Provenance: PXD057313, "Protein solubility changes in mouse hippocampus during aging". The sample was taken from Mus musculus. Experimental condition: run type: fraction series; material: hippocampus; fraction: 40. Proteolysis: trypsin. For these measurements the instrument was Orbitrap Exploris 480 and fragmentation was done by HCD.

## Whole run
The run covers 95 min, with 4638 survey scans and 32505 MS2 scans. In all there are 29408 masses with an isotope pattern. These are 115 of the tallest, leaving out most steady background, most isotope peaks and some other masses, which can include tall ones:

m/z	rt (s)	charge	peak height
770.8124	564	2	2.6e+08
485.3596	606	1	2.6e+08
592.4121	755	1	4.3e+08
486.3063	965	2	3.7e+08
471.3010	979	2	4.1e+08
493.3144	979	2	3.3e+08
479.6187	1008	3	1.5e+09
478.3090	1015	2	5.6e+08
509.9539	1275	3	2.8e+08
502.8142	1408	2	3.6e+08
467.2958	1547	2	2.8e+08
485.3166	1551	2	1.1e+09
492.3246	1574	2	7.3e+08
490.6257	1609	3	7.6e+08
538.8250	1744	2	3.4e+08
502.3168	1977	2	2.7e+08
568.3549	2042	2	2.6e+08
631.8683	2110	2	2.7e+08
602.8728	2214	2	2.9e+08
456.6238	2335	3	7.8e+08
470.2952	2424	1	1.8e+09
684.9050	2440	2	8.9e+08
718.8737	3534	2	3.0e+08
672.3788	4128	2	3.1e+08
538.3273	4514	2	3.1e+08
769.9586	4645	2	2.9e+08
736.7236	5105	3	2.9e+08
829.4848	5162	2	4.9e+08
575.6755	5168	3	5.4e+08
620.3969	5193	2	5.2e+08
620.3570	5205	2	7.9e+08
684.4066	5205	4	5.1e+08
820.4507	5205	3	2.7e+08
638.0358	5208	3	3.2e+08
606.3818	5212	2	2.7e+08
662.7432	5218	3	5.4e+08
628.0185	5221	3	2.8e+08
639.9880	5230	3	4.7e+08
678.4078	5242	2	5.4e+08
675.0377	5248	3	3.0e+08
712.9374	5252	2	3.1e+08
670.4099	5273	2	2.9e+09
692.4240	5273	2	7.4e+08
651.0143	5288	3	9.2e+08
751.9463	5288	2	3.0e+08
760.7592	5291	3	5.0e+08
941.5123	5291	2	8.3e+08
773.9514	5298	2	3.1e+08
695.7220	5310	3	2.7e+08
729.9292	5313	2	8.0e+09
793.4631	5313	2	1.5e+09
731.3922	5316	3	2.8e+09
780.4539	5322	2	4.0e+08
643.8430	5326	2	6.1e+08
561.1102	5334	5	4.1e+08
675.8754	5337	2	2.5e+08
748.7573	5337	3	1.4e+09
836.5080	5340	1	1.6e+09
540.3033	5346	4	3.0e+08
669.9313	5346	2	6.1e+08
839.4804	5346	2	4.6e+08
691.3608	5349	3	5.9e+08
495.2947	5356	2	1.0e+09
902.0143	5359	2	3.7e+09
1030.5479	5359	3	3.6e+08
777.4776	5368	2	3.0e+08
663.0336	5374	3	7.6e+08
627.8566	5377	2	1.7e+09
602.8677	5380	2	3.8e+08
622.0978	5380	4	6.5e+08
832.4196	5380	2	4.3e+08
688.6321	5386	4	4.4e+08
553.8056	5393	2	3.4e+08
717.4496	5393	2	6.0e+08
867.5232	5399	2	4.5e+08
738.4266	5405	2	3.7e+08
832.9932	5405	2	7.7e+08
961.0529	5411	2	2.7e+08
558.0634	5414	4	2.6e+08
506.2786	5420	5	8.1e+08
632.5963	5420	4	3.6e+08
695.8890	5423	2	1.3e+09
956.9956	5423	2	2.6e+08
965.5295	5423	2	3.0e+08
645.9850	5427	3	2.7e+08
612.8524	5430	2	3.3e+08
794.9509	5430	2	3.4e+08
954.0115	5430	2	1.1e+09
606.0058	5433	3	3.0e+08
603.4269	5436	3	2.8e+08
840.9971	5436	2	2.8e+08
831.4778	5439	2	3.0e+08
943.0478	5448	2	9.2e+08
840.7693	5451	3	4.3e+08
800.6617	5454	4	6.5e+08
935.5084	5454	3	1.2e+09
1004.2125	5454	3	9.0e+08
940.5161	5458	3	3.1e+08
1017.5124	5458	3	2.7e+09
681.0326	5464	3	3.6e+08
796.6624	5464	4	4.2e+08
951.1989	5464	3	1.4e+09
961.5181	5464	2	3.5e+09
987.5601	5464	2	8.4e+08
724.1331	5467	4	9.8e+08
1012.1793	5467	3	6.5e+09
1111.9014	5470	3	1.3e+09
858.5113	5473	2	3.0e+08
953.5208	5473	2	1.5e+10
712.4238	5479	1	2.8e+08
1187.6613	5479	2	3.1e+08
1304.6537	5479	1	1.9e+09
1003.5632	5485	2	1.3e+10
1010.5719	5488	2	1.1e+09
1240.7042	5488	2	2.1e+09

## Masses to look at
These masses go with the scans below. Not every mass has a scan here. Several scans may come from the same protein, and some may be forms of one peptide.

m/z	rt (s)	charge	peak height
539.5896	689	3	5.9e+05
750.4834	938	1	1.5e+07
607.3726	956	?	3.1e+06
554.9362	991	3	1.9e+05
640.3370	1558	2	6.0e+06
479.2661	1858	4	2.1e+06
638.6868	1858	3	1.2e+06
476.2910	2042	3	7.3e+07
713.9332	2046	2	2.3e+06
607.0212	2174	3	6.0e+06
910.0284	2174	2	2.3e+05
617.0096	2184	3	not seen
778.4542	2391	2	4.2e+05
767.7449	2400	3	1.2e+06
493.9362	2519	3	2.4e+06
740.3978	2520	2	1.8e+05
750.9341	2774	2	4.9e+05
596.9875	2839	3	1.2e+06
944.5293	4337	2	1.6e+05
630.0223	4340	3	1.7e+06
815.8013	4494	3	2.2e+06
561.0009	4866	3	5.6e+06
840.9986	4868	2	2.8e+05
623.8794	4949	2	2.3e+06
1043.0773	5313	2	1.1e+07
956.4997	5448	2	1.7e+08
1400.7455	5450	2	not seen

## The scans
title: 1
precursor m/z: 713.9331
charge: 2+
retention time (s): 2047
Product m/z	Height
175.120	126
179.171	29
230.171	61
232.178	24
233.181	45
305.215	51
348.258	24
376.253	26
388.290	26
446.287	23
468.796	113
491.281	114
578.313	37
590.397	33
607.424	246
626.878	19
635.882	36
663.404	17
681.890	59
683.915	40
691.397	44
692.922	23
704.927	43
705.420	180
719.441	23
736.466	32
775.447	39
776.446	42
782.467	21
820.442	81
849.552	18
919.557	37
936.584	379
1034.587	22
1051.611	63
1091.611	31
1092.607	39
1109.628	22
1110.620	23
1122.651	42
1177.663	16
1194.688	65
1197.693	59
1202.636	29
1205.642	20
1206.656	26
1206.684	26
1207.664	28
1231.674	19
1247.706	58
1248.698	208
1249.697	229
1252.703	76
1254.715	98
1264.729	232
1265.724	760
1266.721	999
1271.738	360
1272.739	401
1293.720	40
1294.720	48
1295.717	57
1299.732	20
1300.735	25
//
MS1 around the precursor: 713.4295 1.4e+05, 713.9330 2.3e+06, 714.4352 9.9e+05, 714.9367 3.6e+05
Rank 1: [+304.2071]-ADSIEK[+304.2071]R
Estimated confidence: almost certain
Source protein: Spectrin beta chain (Sptbn2, Q68FG2)
Explained peaks: {"y1": 175.120, "intact tag": 305.215, "a1": 348.258, "b1": 376.253, "y5^2+": 468.796, "b2": 491.281, "b3": 578.313, "y2-NH3": 590.397, "y2": 607.424, "b6^2+": 626.878, "a4": 663.404, "b4": 691.397, "parent-H2O^2+": 704.927, "parent-NH3^2+": 705.420, "y3-NH3": 719.441, "y3": 736.466, "b5": 820.442, "y4": 849.552, "y5-NH3": 919.557, "y5": 936.584, "y6-NH3": 1034.587, "y6": 1051.611}

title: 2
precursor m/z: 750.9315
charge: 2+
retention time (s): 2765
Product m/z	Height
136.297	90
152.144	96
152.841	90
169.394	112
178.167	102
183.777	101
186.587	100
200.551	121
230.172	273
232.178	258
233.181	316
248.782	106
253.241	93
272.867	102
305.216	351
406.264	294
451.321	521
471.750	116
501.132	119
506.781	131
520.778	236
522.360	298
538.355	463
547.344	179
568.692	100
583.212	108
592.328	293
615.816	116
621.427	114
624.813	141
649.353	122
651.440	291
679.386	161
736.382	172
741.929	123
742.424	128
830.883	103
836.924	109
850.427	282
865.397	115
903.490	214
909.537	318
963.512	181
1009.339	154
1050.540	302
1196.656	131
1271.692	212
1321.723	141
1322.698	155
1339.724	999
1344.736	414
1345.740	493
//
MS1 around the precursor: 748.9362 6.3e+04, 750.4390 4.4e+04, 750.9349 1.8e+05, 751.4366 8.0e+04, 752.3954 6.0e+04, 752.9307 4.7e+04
Rank 1: [+304.2071]-TGEGSNLSK[+304.2071]
Estimated confidence: almost certain
Source protein: Bromodomain PHD finger transcription factor (Bptf, A2A654)
Explained peaks: {"intact tag": 305.216, "b1": 406.264, "y1": 451.321, "y2": 538.355, "b3": 592.328, "b4": 649.353, "y3": 651.440, "b5": 736.382, "parent-H2O^2+": 741.929, "parent-NH3^2+": 742.424, "b6": 850.427, "y6": 909.537, "b7": 963.512, "b8": 1050.540}

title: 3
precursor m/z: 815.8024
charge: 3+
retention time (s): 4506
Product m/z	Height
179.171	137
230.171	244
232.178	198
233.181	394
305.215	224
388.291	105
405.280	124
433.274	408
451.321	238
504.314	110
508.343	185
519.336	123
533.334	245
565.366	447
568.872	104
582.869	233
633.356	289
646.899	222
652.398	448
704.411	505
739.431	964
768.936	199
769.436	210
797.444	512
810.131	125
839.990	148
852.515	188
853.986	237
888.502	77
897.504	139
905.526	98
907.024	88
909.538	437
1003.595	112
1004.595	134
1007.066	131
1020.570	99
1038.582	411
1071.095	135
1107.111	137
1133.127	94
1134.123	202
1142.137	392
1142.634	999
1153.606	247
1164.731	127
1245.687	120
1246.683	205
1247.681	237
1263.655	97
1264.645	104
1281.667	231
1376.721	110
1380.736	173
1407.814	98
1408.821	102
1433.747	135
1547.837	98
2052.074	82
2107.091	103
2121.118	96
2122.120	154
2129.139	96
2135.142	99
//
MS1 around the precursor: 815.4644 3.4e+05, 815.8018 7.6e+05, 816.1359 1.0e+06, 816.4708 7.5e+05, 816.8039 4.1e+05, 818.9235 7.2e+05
Rank 1: [+304.2071]-QAEK[+304.2071]VQDEGISSGGK[+304.2071]
Estimated confidence: almost certain
Source protein: Reticulon-3 (Rtn3, Q9ES97)
Explained peaks: {"intact tag": 305.215, "a1": 405.280, "b1": 433.274, "y1": 451.321, "b2": 504.314, "y2": 508.343, "b4^2+": 533.334, "y3": 565.366, "b5^2+": 582.869, "b3": 633.356, "b6^2+": 646.899, "y4": 652.398, "b7^2+": 704.411, "y5": 739.431, "b8^2+": 768.936, "b8^2+ isotope": 769.436, "b9^2+": 797.444, "parent-NH3^3+": 810.131, "y6": 852.515, "b10^2+": 853.986, "b11-H2O^2+": 888.502, "b11^2+": 897.504, "y12^2+": 907.024, "y7": 909.538, "y14^2+": 1007.066, "y8-H2O": 1020.570, "y8": 1038.582, "y9": 1153.606, "b5": 1164.731, "y10-H2O": 1263.655, "y10-NH3": 1264.645, "y10": 1281.667, "y11": 1380.736, "b7": 1407.814, "b7 isotope": 1408.821}

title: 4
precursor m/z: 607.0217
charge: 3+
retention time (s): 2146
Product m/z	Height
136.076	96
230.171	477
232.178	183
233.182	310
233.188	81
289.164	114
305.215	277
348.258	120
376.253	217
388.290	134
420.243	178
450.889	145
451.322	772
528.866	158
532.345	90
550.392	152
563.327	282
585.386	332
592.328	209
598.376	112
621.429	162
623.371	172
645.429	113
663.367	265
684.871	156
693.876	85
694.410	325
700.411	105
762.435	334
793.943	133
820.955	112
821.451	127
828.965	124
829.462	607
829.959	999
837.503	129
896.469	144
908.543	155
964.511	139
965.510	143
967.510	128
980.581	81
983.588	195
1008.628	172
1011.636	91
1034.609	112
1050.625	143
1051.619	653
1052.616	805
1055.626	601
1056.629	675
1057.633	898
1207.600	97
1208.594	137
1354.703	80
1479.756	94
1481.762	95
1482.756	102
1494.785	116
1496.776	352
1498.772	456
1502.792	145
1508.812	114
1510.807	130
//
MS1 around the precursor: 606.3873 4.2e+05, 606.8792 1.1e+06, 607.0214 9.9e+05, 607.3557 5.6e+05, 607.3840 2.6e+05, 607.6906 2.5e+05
Rank 1: [+304.2071]-DK[+304.2071]ASDAGDK[+304.2071]
Estimated confidence: highly likely
Source protein: Disks large-associated protein 4 (Dlgap4, B1AZP2)
Explained peaks: {"intact tag": 305.215, "b1": 420.243, "y1": 451.322, "b5^2+": 563.327, "y3": 623.371, "b8^2+": 684.871, "y4": 694.410, "y8^2+": 700.411, "y6": 896.469, "y7": 967.510}

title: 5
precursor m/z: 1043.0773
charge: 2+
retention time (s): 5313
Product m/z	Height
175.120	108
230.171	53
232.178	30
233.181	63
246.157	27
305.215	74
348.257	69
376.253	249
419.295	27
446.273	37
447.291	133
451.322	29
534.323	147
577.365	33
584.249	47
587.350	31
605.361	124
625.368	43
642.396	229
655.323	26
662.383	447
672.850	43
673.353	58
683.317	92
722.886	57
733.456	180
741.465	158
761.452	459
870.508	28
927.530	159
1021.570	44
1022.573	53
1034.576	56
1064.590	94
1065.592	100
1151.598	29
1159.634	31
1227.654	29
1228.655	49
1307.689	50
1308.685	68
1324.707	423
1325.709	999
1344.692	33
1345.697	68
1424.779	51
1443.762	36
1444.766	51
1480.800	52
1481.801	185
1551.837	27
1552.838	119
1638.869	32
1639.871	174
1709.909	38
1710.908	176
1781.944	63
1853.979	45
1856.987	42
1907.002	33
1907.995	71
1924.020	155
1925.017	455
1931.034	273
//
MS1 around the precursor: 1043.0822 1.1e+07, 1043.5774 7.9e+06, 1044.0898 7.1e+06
Rank 1: [+304.2071]-AASAGVPYHGEVPVSLAR
Estimated confidence: almost certain
Source protein: Spectrin beta chain (Sptbn2, Q68FG2)
Explained peaks: {"y1": 175.120, "y2": 246.157, "intact tag": 305.215, "a1": 348.257, "b1": 376.253, "a2": 419.295, "y4": 446.273, "b2": 447.291, "b3": 534.323, "a4": 577.365, "int. PYHGE": 584.249, "b4-H2O": 587.350, "b4": 605.361, "y6-NH3": 625.368, "y6": 642.396, "b5": 662.383, "b11^2+": 672.850, "b11^2+ isotope": 673.353, "int. PYHGEV": 683.317, "a6": 733.456, "y7": 741.465, "b6": 761.452, "y8": 870.508, "y9": 927.530, "b8": 1021.570, "b8 isotope": 1022.573, "y10": 1064.590, "y10 isotope": 1065.592, "y11": 1227.654, "y12-NH3": 1307.689, "y12-NH3 isotope": 1308.685, "y12": 1324.707, "b11": 1344.692, "b12": 1443.762, "b12 isotope": 1444.766, "y14": 1480.800, "y15": 1551.837, "y16": 1638.869, "b14": 1639.871, "y17": 1709.909}

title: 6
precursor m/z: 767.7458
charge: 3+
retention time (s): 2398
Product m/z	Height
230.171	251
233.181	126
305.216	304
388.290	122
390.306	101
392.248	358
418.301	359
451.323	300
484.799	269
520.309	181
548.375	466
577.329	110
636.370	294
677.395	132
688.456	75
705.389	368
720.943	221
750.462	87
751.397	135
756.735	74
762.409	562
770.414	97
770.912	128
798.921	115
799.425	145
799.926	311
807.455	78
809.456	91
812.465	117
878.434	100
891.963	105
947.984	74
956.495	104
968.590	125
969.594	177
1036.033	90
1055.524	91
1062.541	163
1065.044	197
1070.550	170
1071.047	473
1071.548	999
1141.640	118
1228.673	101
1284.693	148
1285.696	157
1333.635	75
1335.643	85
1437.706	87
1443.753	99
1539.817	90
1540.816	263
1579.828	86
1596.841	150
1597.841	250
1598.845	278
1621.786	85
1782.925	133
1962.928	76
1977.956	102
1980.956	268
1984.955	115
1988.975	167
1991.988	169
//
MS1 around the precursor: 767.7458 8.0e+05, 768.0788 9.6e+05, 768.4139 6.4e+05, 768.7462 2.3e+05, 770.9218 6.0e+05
Rank 1: [+304.2071]-SQGQGPGTGSGDTYRPK[+304.2071]
Estimated confidence: almost certain
Source protein: C-Jun-amino-terminal kinase-interacting protein 1 (Mapk8ip1, Q9WVI9)
Explained peaks: {"intact tag": 305.216, "b1": 392.248, "y1": 451.323, "y5^2+": 484.799, "b2": 520.309, "y2": 548.375, "b3": 577.329, "a4": 677.395, "b4": 705.389, "b5": 762.409, "y12^2+": 770.414, "y12^2+ isotope": 770.912, "y13^2+": 798.921, "y13^2+ isotope": 799.425, "y5": 968.590, "y9": 1284.693, "y9 isotope": 1285.696, "b12": 1333.635, "y12": 1539.817, "y13": 1596.841, "y13 isotope": 1597.841, "y13 2nd isotope": 1598.845}

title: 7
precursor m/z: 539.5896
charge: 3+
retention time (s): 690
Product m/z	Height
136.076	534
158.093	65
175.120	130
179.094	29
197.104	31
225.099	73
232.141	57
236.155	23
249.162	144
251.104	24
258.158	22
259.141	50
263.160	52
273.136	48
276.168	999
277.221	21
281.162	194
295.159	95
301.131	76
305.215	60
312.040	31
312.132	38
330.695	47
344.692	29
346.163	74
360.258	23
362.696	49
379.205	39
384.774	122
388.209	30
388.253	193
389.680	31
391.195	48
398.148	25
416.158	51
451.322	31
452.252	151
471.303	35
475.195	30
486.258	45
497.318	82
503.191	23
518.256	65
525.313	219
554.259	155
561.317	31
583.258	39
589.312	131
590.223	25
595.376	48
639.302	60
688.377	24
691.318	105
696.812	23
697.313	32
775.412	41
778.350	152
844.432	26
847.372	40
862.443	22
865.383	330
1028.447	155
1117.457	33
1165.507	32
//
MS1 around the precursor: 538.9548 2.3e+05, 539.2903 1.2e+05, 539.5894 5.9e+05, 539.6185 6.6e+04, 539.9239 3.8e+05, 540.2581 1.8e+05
Rank 1: [+304.2071]-M[+15.9949]HYSSHYDTR
Estimated confidence: almost certain
Source protein: Disks large-associated protein 2 (Dlgap2, Q8BJ42)
Explained peaks: {"imm(Y)": 136.076, "y1-NH3": 158.093, "y1": 175.120, "int. SH-CO": 197.104, "int. SH": 225.099, "int. YS": 251.104, "y2-H2O": 258.158, "y2-NH3": 259.141, "int. HY-CO": 273.136, "y2": 276.168, "b2^2+": 295.159, "int. HY": 301.131, "intact tag": 305.215, "int. SSH": 312.132, "y5^2+": 346.163, "y6^2+": 389.680, "y3": 391.195, "int. HYD": 416.158, "b1": 452.252, "int. HYSS": 475.195, "int. SHYD": 503.191, "parent-CH4SO^3+": 518.256, "b2-CH4SO": 525.313, "y4": 554.259, "a2": 561.317, "y9^2+": 583.258, "b2": 589.312, "b3-CH4SO": 688.377, "y5": 691.318, "b4-CH4SO": 775.412, "y6": 778.350, "y7-H2O": 847.372, "b5-CH4SO": 862.443, "y7": 865.383, "y8": 1028.447, "y9": 1165.507}

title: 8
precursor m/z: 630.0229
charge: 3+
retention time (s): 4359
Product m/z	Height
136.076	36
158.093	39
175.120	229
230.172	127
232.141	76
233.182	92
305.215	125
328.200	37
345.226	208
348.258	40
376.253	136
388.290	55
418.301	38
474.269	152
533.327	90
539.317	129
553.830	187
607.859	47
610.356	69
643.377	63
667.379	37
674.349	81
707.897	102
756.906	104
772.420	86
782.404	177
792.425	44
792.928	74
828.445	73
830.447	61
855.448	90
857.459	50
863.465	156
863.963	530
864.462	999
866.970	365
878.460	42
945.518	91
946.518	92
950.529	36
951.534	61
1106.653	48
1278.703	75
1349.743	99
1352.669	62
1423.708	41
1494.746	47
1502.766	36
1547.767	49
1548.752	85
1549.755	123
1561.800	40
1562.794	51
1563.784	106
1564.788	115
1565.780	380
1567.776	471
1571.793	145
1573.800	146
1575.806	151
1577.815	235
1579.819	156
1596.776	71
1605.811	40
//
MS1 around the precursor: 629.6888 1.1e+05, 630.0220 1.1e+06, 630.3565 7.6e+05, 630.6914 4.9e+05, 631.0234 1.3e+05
Rank 1: [+304.2071]-AYAGDK[+304.2071]AEEIGR
Estimated confidence: almost certain
Source protein: Spectrin beta chain (Sptbn2, Q68FG2)
Explained peaks: {"imm(Y)": 136.076, "y1-NH3": 158.093, "y1": 175.120, "y2": 232.141, "intact tag": 305.215, "y3-NH3": 328.200, "y3": 345.226, "a1": 348.258, "b1": 376.253, "y4": 474.269, "b2": 539.317, "y7^2+": 553.830, "b6^2+": 607.859, "b3": 610.356, "b7^2+": 643.377, "b4": 667.379, "y6": 674.349, "b8^2+": 707.897, "y11^2+": 756.906, "b9^2+": 772.420, "b5": 782.404, "y7": 1106.653, "y9": 1278.703, "y10": 1349.743}

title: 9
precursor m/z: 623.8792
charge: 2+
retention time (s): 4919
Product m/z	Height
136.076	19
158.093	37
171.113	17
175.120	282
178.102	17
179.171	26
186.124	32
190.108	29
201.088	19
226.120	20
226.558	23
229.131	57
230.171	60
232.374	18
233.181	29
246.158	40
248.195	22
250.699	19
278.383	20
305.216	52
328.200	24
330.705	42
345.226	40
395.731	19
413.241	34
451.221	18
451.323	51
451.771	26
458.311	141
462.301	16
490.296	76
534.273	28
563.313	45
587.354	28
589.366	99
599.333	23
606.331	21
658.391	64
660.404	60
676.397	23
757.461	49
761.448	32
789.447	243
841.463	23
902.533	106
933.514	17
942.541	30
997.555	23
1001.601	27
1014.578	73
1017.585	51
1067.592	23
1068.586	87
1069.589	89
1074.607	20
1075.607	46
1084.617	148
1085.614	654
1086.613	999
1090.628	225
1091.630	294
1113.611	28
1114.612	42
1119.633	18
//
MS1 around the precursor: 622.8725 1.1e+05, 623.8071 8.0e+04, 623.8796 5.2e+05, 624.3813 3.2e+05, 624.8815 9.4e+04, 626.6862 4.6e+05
Rank 1: [+304.2071]-GQVAELVAR
Estimated confidence: almost certain
Source protein: Disheveled-associated activator of morphogenesis 2 (Daam2, Q80U19)
Explained peaks: {"y1-NH3": 158.093, "y1": 175.120, "y2-NH3": 229.131, "y2": 246.158, "intact tag": 305.216, "y3-NH3": 328.200, "y3": 345.226, "int. VAEL": 413.241, "y4": 458.311, "a2": 462.301, "b2": 490.296, "y5": 587.354, "b3": 589.366, "y6": 658.391, "b4": 660.404, "y7": 757.461, "a5": 761.448, "b5": 789.447, "b6": 902.533, "b7": 1001.601}

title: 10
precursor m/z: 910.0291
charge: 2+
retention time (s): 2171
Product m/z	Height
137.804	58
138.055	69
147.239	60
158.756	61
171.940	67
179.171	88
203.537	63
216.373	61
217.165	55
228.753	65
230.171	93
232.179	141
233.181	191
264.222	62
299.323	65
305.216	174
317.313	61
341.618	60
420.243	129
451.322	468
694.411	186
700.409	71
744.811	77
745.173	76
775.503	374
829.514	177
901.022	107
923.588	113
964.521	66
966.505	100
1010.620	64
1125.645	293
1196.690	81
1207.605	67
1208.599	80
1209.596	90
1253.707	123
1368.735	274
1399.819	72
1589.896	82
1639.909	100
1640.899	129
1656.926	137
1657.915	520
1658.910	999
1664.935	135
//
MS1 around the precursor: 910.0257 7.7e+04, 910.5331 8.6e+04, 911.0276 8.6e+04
Same neutral mass as scan 4, at another charge and at about the same time. Shared peaks include scan 4's b1, y1, y4 and y8^2+.
Rank 1: [+304.2071]-DK[+304.2071]ASDAGDK[+304.2071]
Estimated confidence: almost certain
Source protein: Disks large-associated protein 4 (Dlgap4, B1AZP2)
Explained peaks: {"intact tag": 305.216, "b1": 420.243, "y1": 451.322, "y4": 694.411, "y8^2+": 700.409, "parent-H2O^2+": 901.022, "b3": 923.588, "b4": 1010.620, "b5": 1125.645, "b6": 1196.690, "b7": 1253.707, "b8": 1368.735, "y8": 1399.819}

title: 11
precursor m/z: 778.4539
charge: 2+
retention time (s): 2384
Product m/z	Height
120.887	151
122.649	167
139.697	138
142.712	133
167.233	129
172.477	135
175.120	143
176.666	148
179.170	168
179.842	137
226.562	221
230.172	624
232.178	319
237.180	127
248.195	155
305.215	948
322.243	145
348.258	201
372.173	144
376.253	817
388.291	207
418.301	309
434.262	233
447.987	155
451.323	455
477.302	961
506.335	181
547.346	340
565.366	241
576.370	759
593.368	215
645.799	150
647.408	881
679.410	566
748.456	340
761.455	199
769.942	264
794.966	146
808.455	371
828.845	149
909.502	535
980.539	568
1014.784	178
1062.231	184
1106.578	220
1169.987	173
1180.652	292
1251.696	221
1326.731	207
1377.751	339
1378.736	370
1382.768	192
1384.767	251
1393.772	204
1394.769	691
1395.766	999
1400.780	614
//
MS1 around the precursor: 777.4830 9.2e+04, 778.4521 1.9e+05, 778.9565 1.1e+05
Rank 1: [+304.2071]-ATVATENNK[+304.2071]
Estimated confidence: almost certain
Source protein: E3 ubiquitin-protein ligase UBR5 (Ubr5, Q80TP3)
Explained peaks: {"intact tag": 305.215, "a1": 348.258, "b1": 376.253, "y1": 451.323, "b2": 477.302, "y2": 565.366, "b3": 576.370, "b4": 647.408, "y3": 679.410, "b5": 748.456, "parent-NH3^2+": 769.942, "y4": 808.455, "y5": 909.502, "y6": 980.539, "y8": 1180.652}

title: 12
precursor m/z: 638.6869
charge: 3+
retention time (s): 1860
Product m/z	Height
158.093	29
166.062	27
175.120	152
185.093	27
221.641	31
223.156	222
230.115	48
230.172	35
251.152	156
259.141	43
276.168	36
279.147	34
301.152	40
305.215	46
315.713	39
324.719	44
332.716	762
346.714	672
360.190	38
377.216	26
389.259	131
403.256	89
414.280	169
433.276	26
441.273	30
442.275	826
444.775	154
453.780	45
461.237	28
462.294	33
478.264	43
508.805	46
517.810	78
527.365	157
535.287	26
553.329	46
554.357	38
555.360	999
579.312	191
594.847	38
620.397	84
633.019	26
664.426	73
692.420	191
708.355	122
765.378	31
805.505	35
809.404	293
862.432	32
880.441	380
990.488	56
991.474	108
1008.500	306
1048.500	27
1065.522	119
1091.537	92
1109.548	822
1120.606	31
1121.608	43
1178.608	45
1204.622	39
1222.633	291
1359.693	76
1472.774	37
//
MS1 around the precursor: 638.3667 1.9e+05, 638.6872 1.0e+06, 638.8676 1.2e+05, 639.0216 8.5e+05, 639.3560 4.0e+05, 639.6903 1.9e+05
Rank 1: [+304.2071]-HIHITQATETTTTR
Estimated confidence: almost certain
Source protein: Clathrin interactor 1 (Clint1, Q99KN9)
Explained peaks: {"y1-NH3": 158.093, "y1": 175.120, "b1^2+": 221.641, "int. IH-CO": 223.156, "int. TQ": 230.115, "int. IH": 251.152, "y2-NH3": 259.141, "y2": 276.168, "int. TQA": 301.152, "intact tag": 305.215, "b3^2+": 346.714, "y3-NH3": 360.190, "y3": 377.216, "b4^2+": 403.256, "a1": 414.280, "b1": 442.275, "b5-H2O^2+": 444.775, "b5^2+": 453.780, "y4-NH3": 461.237, "y4": 478.264, "b6-H2O^2+": 508.805, "b6^2+": 517.810, "a2": 527.365, "b7^2+": 553.329, "b2": 555.360, "y5": 579.312, "b8-H2O^2+": 594.847, "a3": 664.426, "b3": 692.420, "y6": 708.355, "b4": 805.505, "y7": 809.404, "y8-H2O": 862.432, "y8": 880.441, "y9-H2O": 990.488, "y9-NH3": 991.474, "y9": 1008.500, "y10-H2O": 1091.537, "y10": 1109.548, "y11-H2O": 1204.622, "y11": 1222.633, "y12": 1359.693, "y13": 1472.774}

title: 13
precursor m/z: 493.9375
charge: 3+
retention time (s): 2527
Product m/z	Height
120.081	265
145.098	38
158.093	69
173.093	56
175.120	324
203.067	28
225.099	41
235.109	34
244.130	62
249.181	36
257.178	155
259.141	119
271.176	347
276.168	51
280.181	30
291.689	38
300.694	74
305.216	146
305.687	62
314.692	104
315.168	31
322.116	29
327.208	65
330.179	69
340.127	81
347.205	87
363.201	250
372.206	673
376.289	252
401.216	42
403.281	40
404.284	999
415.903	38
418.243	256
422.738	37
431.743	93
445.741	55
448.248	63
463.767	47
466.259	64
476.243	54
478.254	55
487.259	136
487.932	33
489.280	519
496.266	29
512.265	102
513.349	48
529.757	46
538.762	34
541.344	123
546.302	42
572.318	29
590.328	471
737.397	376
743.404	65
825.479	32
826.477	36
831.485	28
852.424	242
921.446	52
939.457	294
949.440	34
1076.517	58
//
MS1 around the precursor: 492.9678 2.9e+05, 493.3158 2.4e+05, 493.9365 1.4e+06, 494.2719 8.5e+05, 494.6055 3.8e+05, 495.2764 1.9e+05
Rank 1: [+304.2071]-VHSDFTAAATR
Estimated confidence: almost certain
Source protein: Clustered mitochondria protein homolog (Cluh, A0A0R4J140)
Explained peaks: {"imm(F)": 120.081, "int. TA-CO": 145.098, "y1-NH3": 158.093, "int. TA": 173.093, "y1": 175.120, "int. SD": 203.067, "int. HS": 225.099, "int. TAA": 244.130, "y2-NH3": 259.141, "b2^2+": 271.176, "y2": 276.168, "intact tag": 305.216, "b3-H2O^2+": 305.687, "b3^2+": 314.692, "int. TAAA": 315.168, "int. HSD-H2O": 322.116, "y3-NH3": 330.179, "int. HSD": 340.127, "y3": 347.205, "b4-H2O^2+": 363.201, "b4^2+": 372.206, "a1": 376.289, "y4-NH3": 401.216, "b1": 404.284, "y4": 418.243, "b5^2+": 445.741, "b6-H2O^2+": 487.259, "parent-H2O^3+": 487.932, "y5": 489.280, "b6^2+": 496.266, "a2": 513.349, "y10-H2O^2+": 529.757, "y10^2+": 538.762, "b2": 541.344, "y6-H2O": 572.318, "y6": 590.328, "y7": 737.397, "b4": 743.404, "y8": 852.424, "y9-H2O": 921.446, "y9": 939.457, "y10": 1076.517}

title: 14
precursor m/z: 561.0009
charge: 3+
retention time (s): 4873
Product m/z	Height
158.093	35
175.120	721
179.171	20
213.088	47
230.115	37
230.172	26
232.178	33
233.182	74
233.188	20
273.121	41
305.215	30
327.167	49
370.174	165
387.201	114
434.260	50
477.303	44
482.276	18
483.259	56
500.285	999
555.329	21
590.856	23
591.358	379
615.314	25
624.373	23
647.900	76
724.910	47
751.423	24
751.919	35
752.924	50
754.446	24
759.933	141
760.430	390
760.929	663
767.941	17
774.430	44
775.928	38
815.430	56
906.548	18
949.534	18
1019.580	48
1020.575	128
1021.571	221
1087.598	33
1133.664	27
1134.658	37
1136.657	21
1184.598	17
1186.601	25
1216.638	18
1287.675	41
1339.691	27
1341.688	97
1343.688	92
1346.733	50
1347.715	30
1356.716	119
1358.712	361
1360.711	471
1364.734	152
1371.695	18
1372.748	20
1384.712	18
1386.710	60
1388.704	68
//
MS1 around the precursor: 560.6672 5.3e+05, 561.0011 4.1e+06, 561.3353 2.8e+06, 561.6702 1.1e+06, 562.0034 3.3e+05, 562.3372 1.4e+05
Rank 1: [+304.2071]-EK[+304.2071]SLDLPDR
Estimated confidence: almost certain
Source protein: Disks large-associated protein 2 (Dlgap2, Q8BJ42)
Explained peaks: {"y1-NH3": 158.093, "y1": 175.120, "int. PD": 213.088, "y2-NH3": 273.121, "intact tag": 305.215, "y3-NH3": 370.174, "y3": 387.201, "b1": 434.260, "b3^2+": 477.303, "y4-H2O": 482.276, "y4-NH3": 483.259, "y4": 500.285, "parent-NH3^3+": 555.329, "b5^2+": 591.358, "y5": 615.314, "y8^2+": 624.373, "b6^2+": 647.900, "y7": 815.430}

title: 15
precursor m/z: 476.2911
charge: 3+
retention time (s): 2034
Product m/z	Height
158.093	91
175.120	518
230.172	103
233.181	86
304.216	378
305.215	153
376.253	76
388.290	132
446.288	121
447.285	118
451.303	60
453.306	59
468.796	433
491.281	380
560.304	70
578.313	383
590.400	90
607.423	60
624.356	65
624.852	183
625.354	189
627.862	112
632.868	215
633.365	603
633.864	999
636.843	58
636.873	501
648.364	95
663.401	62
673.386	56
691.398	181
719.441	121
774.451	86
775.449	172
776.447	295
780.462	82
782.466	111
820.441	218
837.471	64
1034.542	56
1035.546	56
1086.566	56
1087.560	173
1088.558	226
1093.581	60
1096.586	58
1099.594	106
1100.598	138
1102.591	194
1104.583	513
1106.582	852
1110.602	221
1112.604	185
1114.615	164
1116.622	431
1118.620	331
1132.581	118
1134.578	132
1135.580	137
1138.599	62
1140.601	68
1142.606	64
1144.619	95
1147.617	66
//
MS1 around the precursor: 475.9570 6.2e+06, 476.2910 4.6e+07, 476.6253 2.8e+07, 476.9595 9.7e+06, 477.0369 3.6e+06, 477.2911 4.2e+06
Same neutral mass as scan 1, in a different charge state and at about the same time. The peaks in common include scan 1's b1, b2, b3, b4, b5, y1, y2 and y5^2+.
Rank 1: [+304.2071]-ADSIEK[+304.2071]R
Estimated confidence: almost certain
Source protein: Spectrin beta chain (Sptbn2, Q68FG2)
Explained peaks: {"y1-NH3": 158.093, "y1": 175.120, "y2^2+": 304.216, "intact tag": 305.215, "b1": 376.253, "y5^2+": 468.796, "b2": 491.281, "b3-H2O": 560.304, "b3": 578.313, "y2-NH3": 590.400, "y2": 607.423, "a4": 663.401, "b4-H2O": 673.386, "b4": 691.398, "y3-NH3": 719.441, "b5": 820.441}

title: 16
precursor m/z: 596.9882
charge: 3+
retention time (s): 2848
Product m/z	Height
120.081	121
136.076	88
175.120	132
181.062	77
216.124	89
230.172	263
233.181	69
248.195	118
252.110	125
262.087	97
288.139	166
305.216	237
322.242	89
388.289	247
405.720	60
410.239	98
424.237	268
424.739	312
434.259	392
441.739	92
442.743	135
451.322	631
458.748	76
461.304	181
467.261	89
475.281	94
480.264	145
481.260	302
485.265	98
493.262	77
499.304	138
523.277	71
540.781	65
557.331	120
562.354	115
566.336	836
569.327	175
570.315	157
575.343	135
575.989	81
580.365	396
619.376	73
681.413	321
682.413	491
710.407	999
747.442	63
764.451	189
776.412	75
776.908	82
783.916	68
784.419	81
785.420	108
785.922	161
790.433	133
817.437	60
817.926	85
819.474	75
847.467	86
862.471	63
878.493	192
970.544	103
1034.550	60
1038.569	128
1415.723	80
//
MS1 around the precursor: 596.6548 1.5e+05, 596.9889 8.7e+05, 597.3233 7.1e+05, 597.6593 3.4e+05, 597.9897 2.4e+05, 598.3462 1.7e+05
Rank 1: [+304.2071]-EYLHNM[+15.9949]TEK[+304.2071]
Estimated confidence: almost certain
Source protein: Succinate dehydrogenase assembly factor 2, mitochondrial (Sdhaf2, Q8C6I2)
Explained peaks: {"imm(Y)": 136.076, "intact tag": 305.216, "y4-H2O^2+": 405.720, "b4^2+": 424.237, "b1": 434.259, "y1": 451.322, "b5^2+": 481.260, "y2-H2O": 562.354, "a2": 569.327, "y2": 580.365, "y3": 681.413, "a3": 682.413, "b3": 710.407, "y4-CH4SO": 764.451, "a4": 819.474, "b4": 847.467, "y5-CH4SO": 878.493}

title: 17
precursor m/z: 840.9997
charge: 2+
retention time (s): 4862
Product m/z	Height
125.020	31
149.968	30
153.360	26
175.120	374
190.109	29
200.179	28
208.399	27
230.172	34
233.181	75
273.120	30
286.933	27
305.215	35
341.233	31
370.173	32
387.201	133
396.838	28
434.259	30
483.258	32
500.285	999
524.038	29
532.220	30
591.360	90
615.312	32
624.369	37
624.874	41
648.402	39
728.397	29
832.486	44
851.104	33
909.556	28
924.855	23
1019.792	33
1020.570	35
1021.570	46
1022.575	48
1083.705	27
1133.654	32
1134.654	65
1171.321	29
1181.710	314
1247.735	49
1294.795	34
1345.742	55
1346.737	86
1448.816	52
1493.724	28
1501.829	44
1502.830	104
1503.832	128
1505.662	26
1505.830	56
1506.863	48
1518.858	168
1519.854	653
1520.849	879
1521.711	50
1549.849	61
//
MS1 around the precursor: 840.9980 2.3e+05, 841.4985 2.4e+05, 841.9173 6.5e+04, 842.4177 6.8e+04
Same neutral mass as scan 14, at another charge and at about the same time. Recurring here: that scan's b1, b5^2+, y1, y3, y4, y5 and y8^2+.
Rank 1: [+304.2071]-EK[+304.2071]SLDLPDR
Estimated confidence: almost certain
Source protein: Disks large-associated protein 2 (Dlgap2, Q8BJ42)
Explained peaks: {"y1": 175.120, "y2-NH3": 273.120, "intact tag": 305.215, "y3-NH3": 370.173, "y3": 387.201, "b1": 434.259, "y4-NH3": 483.258, "y4": 500.285, "b5^2+": 591.360, "y5": 615.312, "y8^2+": 624.369, "y8^2+ isotope": 624.874, "y6": 728.397, "parent-NH3^2+": 832.486, "b5": 1181.710, "y8": 1247.735, "b6": 1294.795, "b8": 1506.863}

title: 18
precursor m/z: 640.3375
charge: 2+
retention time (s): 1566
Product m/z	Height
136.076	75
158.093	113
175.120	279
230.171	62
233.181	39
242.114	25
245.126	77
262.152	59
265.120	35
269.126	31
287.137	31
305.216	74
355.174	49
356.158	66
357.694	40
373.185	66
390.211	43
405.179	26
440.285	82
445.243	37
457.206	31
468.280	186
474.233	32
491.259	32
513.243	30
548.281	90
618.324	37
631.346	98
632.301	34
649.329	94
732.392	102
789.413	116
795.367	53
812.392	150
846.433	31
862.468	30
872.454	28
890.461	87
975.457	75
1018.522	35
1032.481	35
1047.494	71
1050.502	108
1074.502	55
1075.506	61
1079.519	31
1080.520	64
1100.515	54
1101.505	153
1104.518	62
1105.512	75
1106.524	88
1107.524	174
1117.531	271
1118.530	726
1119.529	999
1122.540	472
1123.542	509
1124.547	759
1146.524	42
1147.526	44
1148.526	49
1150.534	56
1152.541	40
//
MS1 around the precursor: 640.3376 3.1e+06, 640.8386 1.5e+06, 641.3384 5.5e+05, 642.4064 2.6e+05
Rank 1: [+304.2071]-YYTGTQSR
Estimated confidence: almost certain
Source protein: Adhesion G protein-coupled receptor L1 (Adgrl1, Q80TR1)
Explained peaks: {"imm(Y)": 136.076, "y1-NH3": 158.093, "y1": 175.120, "y2-NH3": 245.126, "y2": 262.152, "int. GTQ-H2O": 269.126, "int. GTQ": 287.137, "intact tag": 305.216, "y3-NH3": 373.185, "y3": 390.211, "a1": 440.285, "b1": 468.280, "y4-NH3": 474.233, "y4": 491.259, "y5": 548.281, "b2": 631.346, "y6-NH3": 632.301, "y6": 649.329, "b3": 732.392, "b4": 789.413, "y7-NH3": 795.367, "y7": 812.392, "a5": 862.468, "b5-H2O": 872.454, "b5": 890.461, "b6": 1018.522}

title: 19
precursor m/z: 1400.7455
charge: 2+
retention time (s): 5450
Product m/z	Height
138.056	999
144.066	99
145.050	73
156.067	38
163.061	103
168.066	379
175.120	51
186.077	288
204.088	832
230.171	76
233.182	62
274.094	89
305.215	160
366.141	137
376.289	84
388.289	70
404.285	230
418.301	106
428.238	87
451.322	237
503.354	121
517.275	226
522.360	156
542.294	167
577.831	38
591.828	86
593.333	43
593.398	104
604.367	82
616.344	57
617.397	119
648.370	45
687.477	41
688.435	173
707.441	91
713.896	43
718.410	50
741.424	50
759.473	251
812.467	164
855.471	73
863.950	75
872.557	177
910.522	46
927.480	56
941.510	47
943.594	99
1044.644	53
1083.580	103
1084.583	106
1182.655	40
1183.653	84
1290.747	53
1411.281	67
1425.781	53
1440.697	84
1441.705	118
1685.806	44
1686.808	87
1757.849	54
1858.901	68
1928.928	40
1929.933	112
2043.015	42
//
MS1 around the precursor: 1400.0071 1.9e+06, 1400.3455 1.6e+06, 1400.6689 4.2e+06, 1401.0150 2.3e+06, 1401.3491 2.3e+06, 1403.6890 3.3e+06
Rank 1: [+304.2071]-VVNAAIATASSAPGESEEPVVPSASR
Estimated confidence: almost certain
Source protein: Spectrin beta chain (Sptbn2, Q68FG2)
Explained peaks: {"y1": 175.120, "intact tag": 305.215, "a1": 376.289, "b1": 404.285, "b2": 503.354, "y5": 517.275, "y6": 616.344, "b3": 617.397, "b4": 688.435, "b5": 759.473, "y8": 812.467, "b6": 872.557, "y9": 941.510, "b7": 943.594, "b8": 1044.644, "y14": 1440.697, "y14 isotope": 1441.705, "y17": 1685.806, "y17 isotope": 1686.808, "y20": 1928.928}

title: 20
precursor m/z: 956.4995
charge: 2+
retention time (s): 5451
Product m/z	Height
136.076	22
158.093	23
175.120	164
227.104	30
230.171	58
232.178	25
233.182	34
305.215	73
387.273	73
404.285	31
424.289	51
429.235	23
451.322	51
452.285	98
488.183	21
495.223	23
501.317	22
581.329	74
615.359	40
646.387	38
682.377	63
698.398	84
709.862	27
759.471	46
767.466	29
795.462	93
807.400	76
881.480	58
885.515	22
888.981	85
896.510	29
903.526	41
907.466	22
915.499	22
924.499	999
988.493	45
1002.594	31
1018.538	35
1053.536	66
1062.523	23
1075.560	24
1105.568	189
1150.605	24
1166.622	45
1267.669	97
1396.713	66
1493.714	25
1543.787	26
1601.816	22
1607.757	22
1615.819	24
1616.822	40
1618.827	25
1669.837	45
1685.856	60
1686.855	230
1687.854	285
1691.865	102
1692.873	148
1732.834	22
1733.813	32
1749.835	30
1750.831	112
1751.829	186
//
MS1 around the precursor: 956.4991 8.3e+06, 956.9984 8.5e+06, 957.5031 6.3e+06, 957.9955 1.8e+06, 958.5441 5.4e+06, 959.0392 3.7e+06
Rank 1: [+304.2071]-FETLEPEM[+15.9949]NALAAR
Estimated confidence: almost certain
Source protein: Spectrin beta chain (Sptbn2, Q68FG2)
Explained peaks: {"y1-NH3": 158.093, "y1": 175.120, "intact tag": 305.215, "a1": 424.289, "b1": 452.285, "int. PEM[+15.9949]N": 488.183, "y5": 501.317, "b2": 581.329, "y6": 615.359, "b3": 682.377, "y7-CH4SO": 698.398, "a4": 767.466, "b4": 795.462, "a5": 896.510, "b5": 924.499, "y9": 988.493, "y10-CH4SO": 1053.536, "b7": 1150.605, "y11-CH4SO": 1166.622, "y12-CH4SO": 1267.669, "y13-CH4SO": 1396.713}

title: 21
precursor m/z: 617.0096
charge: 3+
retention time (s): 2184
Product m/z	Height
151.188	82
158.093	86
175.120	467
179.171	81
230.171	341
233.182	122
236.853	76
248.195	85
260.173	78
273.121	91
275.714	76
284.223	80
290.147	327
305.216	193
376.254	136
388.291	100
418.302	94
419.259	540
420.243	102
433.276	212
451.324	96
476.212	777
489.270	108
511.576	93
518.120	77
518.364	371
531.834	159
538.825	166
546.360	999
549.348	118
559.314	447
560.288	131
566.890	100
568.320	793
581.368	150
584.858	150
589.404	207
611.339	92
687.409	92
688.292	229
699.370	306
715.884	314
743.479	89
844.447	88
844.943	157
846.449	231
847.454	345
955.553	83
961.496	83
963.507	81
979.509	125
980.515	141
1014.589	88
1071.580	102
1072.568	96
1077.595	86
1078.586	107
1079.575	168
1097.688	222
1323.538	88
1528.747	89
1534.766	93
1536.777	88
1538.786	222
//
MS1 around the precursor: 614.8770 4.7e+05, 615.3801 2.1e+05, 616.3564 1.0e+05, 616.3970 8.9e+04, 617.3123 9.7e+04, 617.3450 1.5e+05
Rank 1: [+304.2071]-NPNK[+304.2071]VPDGEDR
Estimated confidence: highly likely
Source protein: Reticulon-3 (Rtn3, Q9ES97)
Explained peaks: {"y1-NH3": 158.093, "y1": 175.120, "y2-NH3": 273.121, "y2": 290.147, "intact tag": 305.216, "b1": 419.259, "y4": 476.212, "b4^2+": 531.834, "b5^2+": 581.368, "parent-NH3^3+": 611.339, "b7^2+": 687.409, "y6": 688.292, "y10^2+": 715.884, "int. PNK[+304.2071]V": 743.479, "int. PNK[+304.2071]VPD": 955.553}

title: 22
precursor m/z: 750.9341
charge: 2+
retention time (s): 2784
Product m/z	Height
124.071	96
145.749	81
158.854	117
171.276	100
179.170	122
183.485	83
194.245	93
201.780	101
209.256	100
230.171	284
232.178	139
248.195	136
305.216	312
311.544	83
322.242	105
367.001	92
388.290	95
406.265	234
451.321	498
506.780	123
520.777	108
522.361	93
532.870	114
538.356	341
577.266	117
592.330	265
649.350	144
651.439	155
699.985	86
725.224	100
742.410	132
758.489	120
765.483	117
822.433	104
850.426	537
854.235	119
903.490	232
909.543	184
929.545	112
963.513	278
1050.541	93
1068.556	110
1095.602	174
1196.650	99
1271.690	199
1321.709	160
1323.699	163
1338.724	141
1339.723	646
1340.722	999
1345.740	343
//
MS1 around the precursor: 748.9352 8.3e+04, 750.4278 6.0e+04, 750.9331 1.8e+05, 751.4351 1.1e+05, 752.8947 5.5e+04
The same precursor as scan 2 and at about the same time. Recurring here: scan 2's b4, b6, b7, b8, y1, y2, y3 and y6.
Rank 1: [+304.2071]-TGEGSNLSK[+304.2071]
Estimated confidence: almost certain
Source protein: Bromodomain PHD finger transcription factor (Bptf, A2A654)
Explained peaks: {"intact tag": 305.216, "b1": 406.265, "y1": 451.321, "y2": 538.356, "b3": 592.330, "b4": 649.350, "y3": 651.439, "y4": 765.483, "a6": 822.433, "b6": 850.426, "y6": 909.543, "b7": 963.513, "b8": 1050.541, "y8": 1095.602}

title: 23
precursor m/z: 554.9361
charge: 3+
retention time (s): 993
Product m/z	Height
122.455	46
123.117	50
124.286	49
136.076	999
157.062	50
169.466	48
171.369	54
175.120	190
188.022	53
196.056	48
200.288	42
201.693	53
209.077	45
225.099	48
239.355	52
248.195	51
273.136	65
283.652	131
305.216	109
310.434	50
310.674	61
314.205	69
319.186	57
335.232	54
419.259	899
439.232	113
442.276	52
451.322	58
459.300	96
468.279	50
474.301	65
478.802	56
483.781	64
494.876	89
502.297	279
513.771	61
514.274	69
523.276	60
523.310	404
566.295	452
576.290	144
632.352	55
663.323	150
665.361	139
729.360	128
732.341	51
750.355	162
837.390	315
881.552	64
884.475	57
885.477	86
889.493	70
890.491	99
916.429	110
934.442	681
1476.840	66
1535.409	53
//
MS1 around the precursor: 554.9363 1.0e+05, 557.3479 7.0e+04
Rank 1: [+304.2071]-NM[+15.9949]YPSSSHYTR
Estimated confidence: almost certain
Source protein: Protein SGT1 homolog (Sugt1, Q9CX34)
Explained peaks: {"imm(Y)": 136.076, "y1": 175.120, "int. SH": 225.099, "intact tag": 305.216, "b1": 419.259, "y3": 439.232, "b2-CH4SO": 502.297, "b2": 566.295, "y4": 576.290, "y5": 663.323, "b3-CH4SO": 665.361, "b3": 729.360, "y6-H2O": 732.341, "y6": 750.355, "y7": 837.390, "y8-H2O": 916.429, "y8": 934.442}

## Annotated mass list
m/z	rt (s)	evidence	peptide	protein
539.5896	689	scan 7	[+304.2071]-M[+15.9949]HYSSHYDTR	Dlgap2
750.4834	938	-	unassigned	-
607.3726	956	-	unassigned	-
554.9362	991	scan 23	[+304.2071]-NM[+15.9949]YPSSSHYTR	Sugt1
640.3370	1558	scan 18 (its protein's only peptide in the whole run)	[+304.2071]-YYTGTQSR	Adgrl1 (rests on one peptide)
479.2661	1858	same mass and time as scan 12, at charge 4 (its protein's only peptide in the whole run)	[+304.2071]-HIHITQATETTTTR	Clint1 (rests on one peptide)
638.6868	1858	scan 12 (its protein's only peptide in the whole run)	[+304.2071]-HIHITQATETTTTR	Clint1 (rests on one peptide)
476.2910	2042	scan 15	[+304.2071]-ADSIEK[+304.2071]R	Sptbn2
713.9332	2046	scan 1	[+304.2071]-ADSIEK[+304.2071]R	Sptbn2
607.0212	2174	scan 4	[+304.2071]-DK[+304.2071]ASDAGDK[+304.2071]	Dlgap4
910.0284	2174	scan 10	[+304.2071]-DK[+304.2071]ASDAGDK[+304.2071]	Dlgap4
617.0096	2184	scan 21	[+304.2071]-NPNK[+304.2071]VPDGEDR	Rtn3
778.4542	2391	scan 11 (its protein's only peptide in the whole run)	[+304.2071]-ATVATENNK[+304.2071]	Ubr5 (rests on one peptide)
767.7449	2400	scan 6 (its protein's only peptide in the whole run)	[+304.2071]-SQGQGPGTGSGDTYRPK[+304.2071]	Mapk8ip1 (rests on one peptide)
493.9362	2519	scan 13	[+304.2071]-VHSDFTAAATR	Cluh
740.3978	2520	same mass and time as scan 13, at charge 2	[+304.2071]-VHSDFTAAATR	Cluh
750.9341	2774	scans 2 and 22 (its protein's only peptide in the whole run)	[+304.2071]-TGEGSNLSK[+304.2071]	Bptf (rests on one peptide)
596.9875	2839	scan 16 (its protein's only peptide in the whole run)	[+304.2071]-EYLHNM[+15.9949]TEK[+304.2071]	Sdhaf2 (rests on one peptide)
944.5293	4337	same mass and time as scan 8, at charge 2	[+304.2071]-AYAGDK[+304.2071]AEEIGR	Sptbn2
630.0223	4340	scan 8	[+304.2071]-AYAGDK[+304.2071]AEEIGR	Sptbn2
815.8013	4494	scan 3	[+304.2071]-QAEK[+304.2071]VQDEGISSGGK[+304.2071]	Rtn3
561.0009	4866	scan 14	[+304.2071]-EK[+304.2071]SLDLPDR	Dlgap2
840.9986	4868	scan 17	[+304.2071]-EK[+304.2071]SLDLPDR	Dlgap2
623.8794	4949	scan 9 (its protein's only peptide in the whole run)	[+304.2071]-GQVAELVAR	Daam2 (rests on one peptide)
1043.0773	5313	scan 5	[+304.2071]-AASAGVPYHGEVPVSLAR	Sptbn2
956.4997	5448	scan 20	[+304.2071]-FETLEPEM[+15.9949]NALAAR	Sptbn2
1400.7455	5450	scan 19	[+304.2071]-VVNAAIATASSAPGESEEPVVPSASR	Sptbn2

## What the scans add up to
- Scans 1, 5, 8, 15, 19 and 20: 5 peptides of Spectrin beta chain (Sptbn2, Q68FG2). These scans cover residues 894-907, 1253-1259, 1869-1880, 2263-2280 and 2322-2347 of its 2388 residues.
- Scans 3 and 21: 2 peptides of Reticulon-3 (Rtn3, Q9ES97). These scans cover residues 188-198 and 693-707 of its 964 residues.
- Scans 7, 14 and 17: 2 peptides of Disks large-associated protein 2 (Dlgap2, Q8BJ42). These scans cover residues 167-176 and 1010-1018 of its 1059 residues.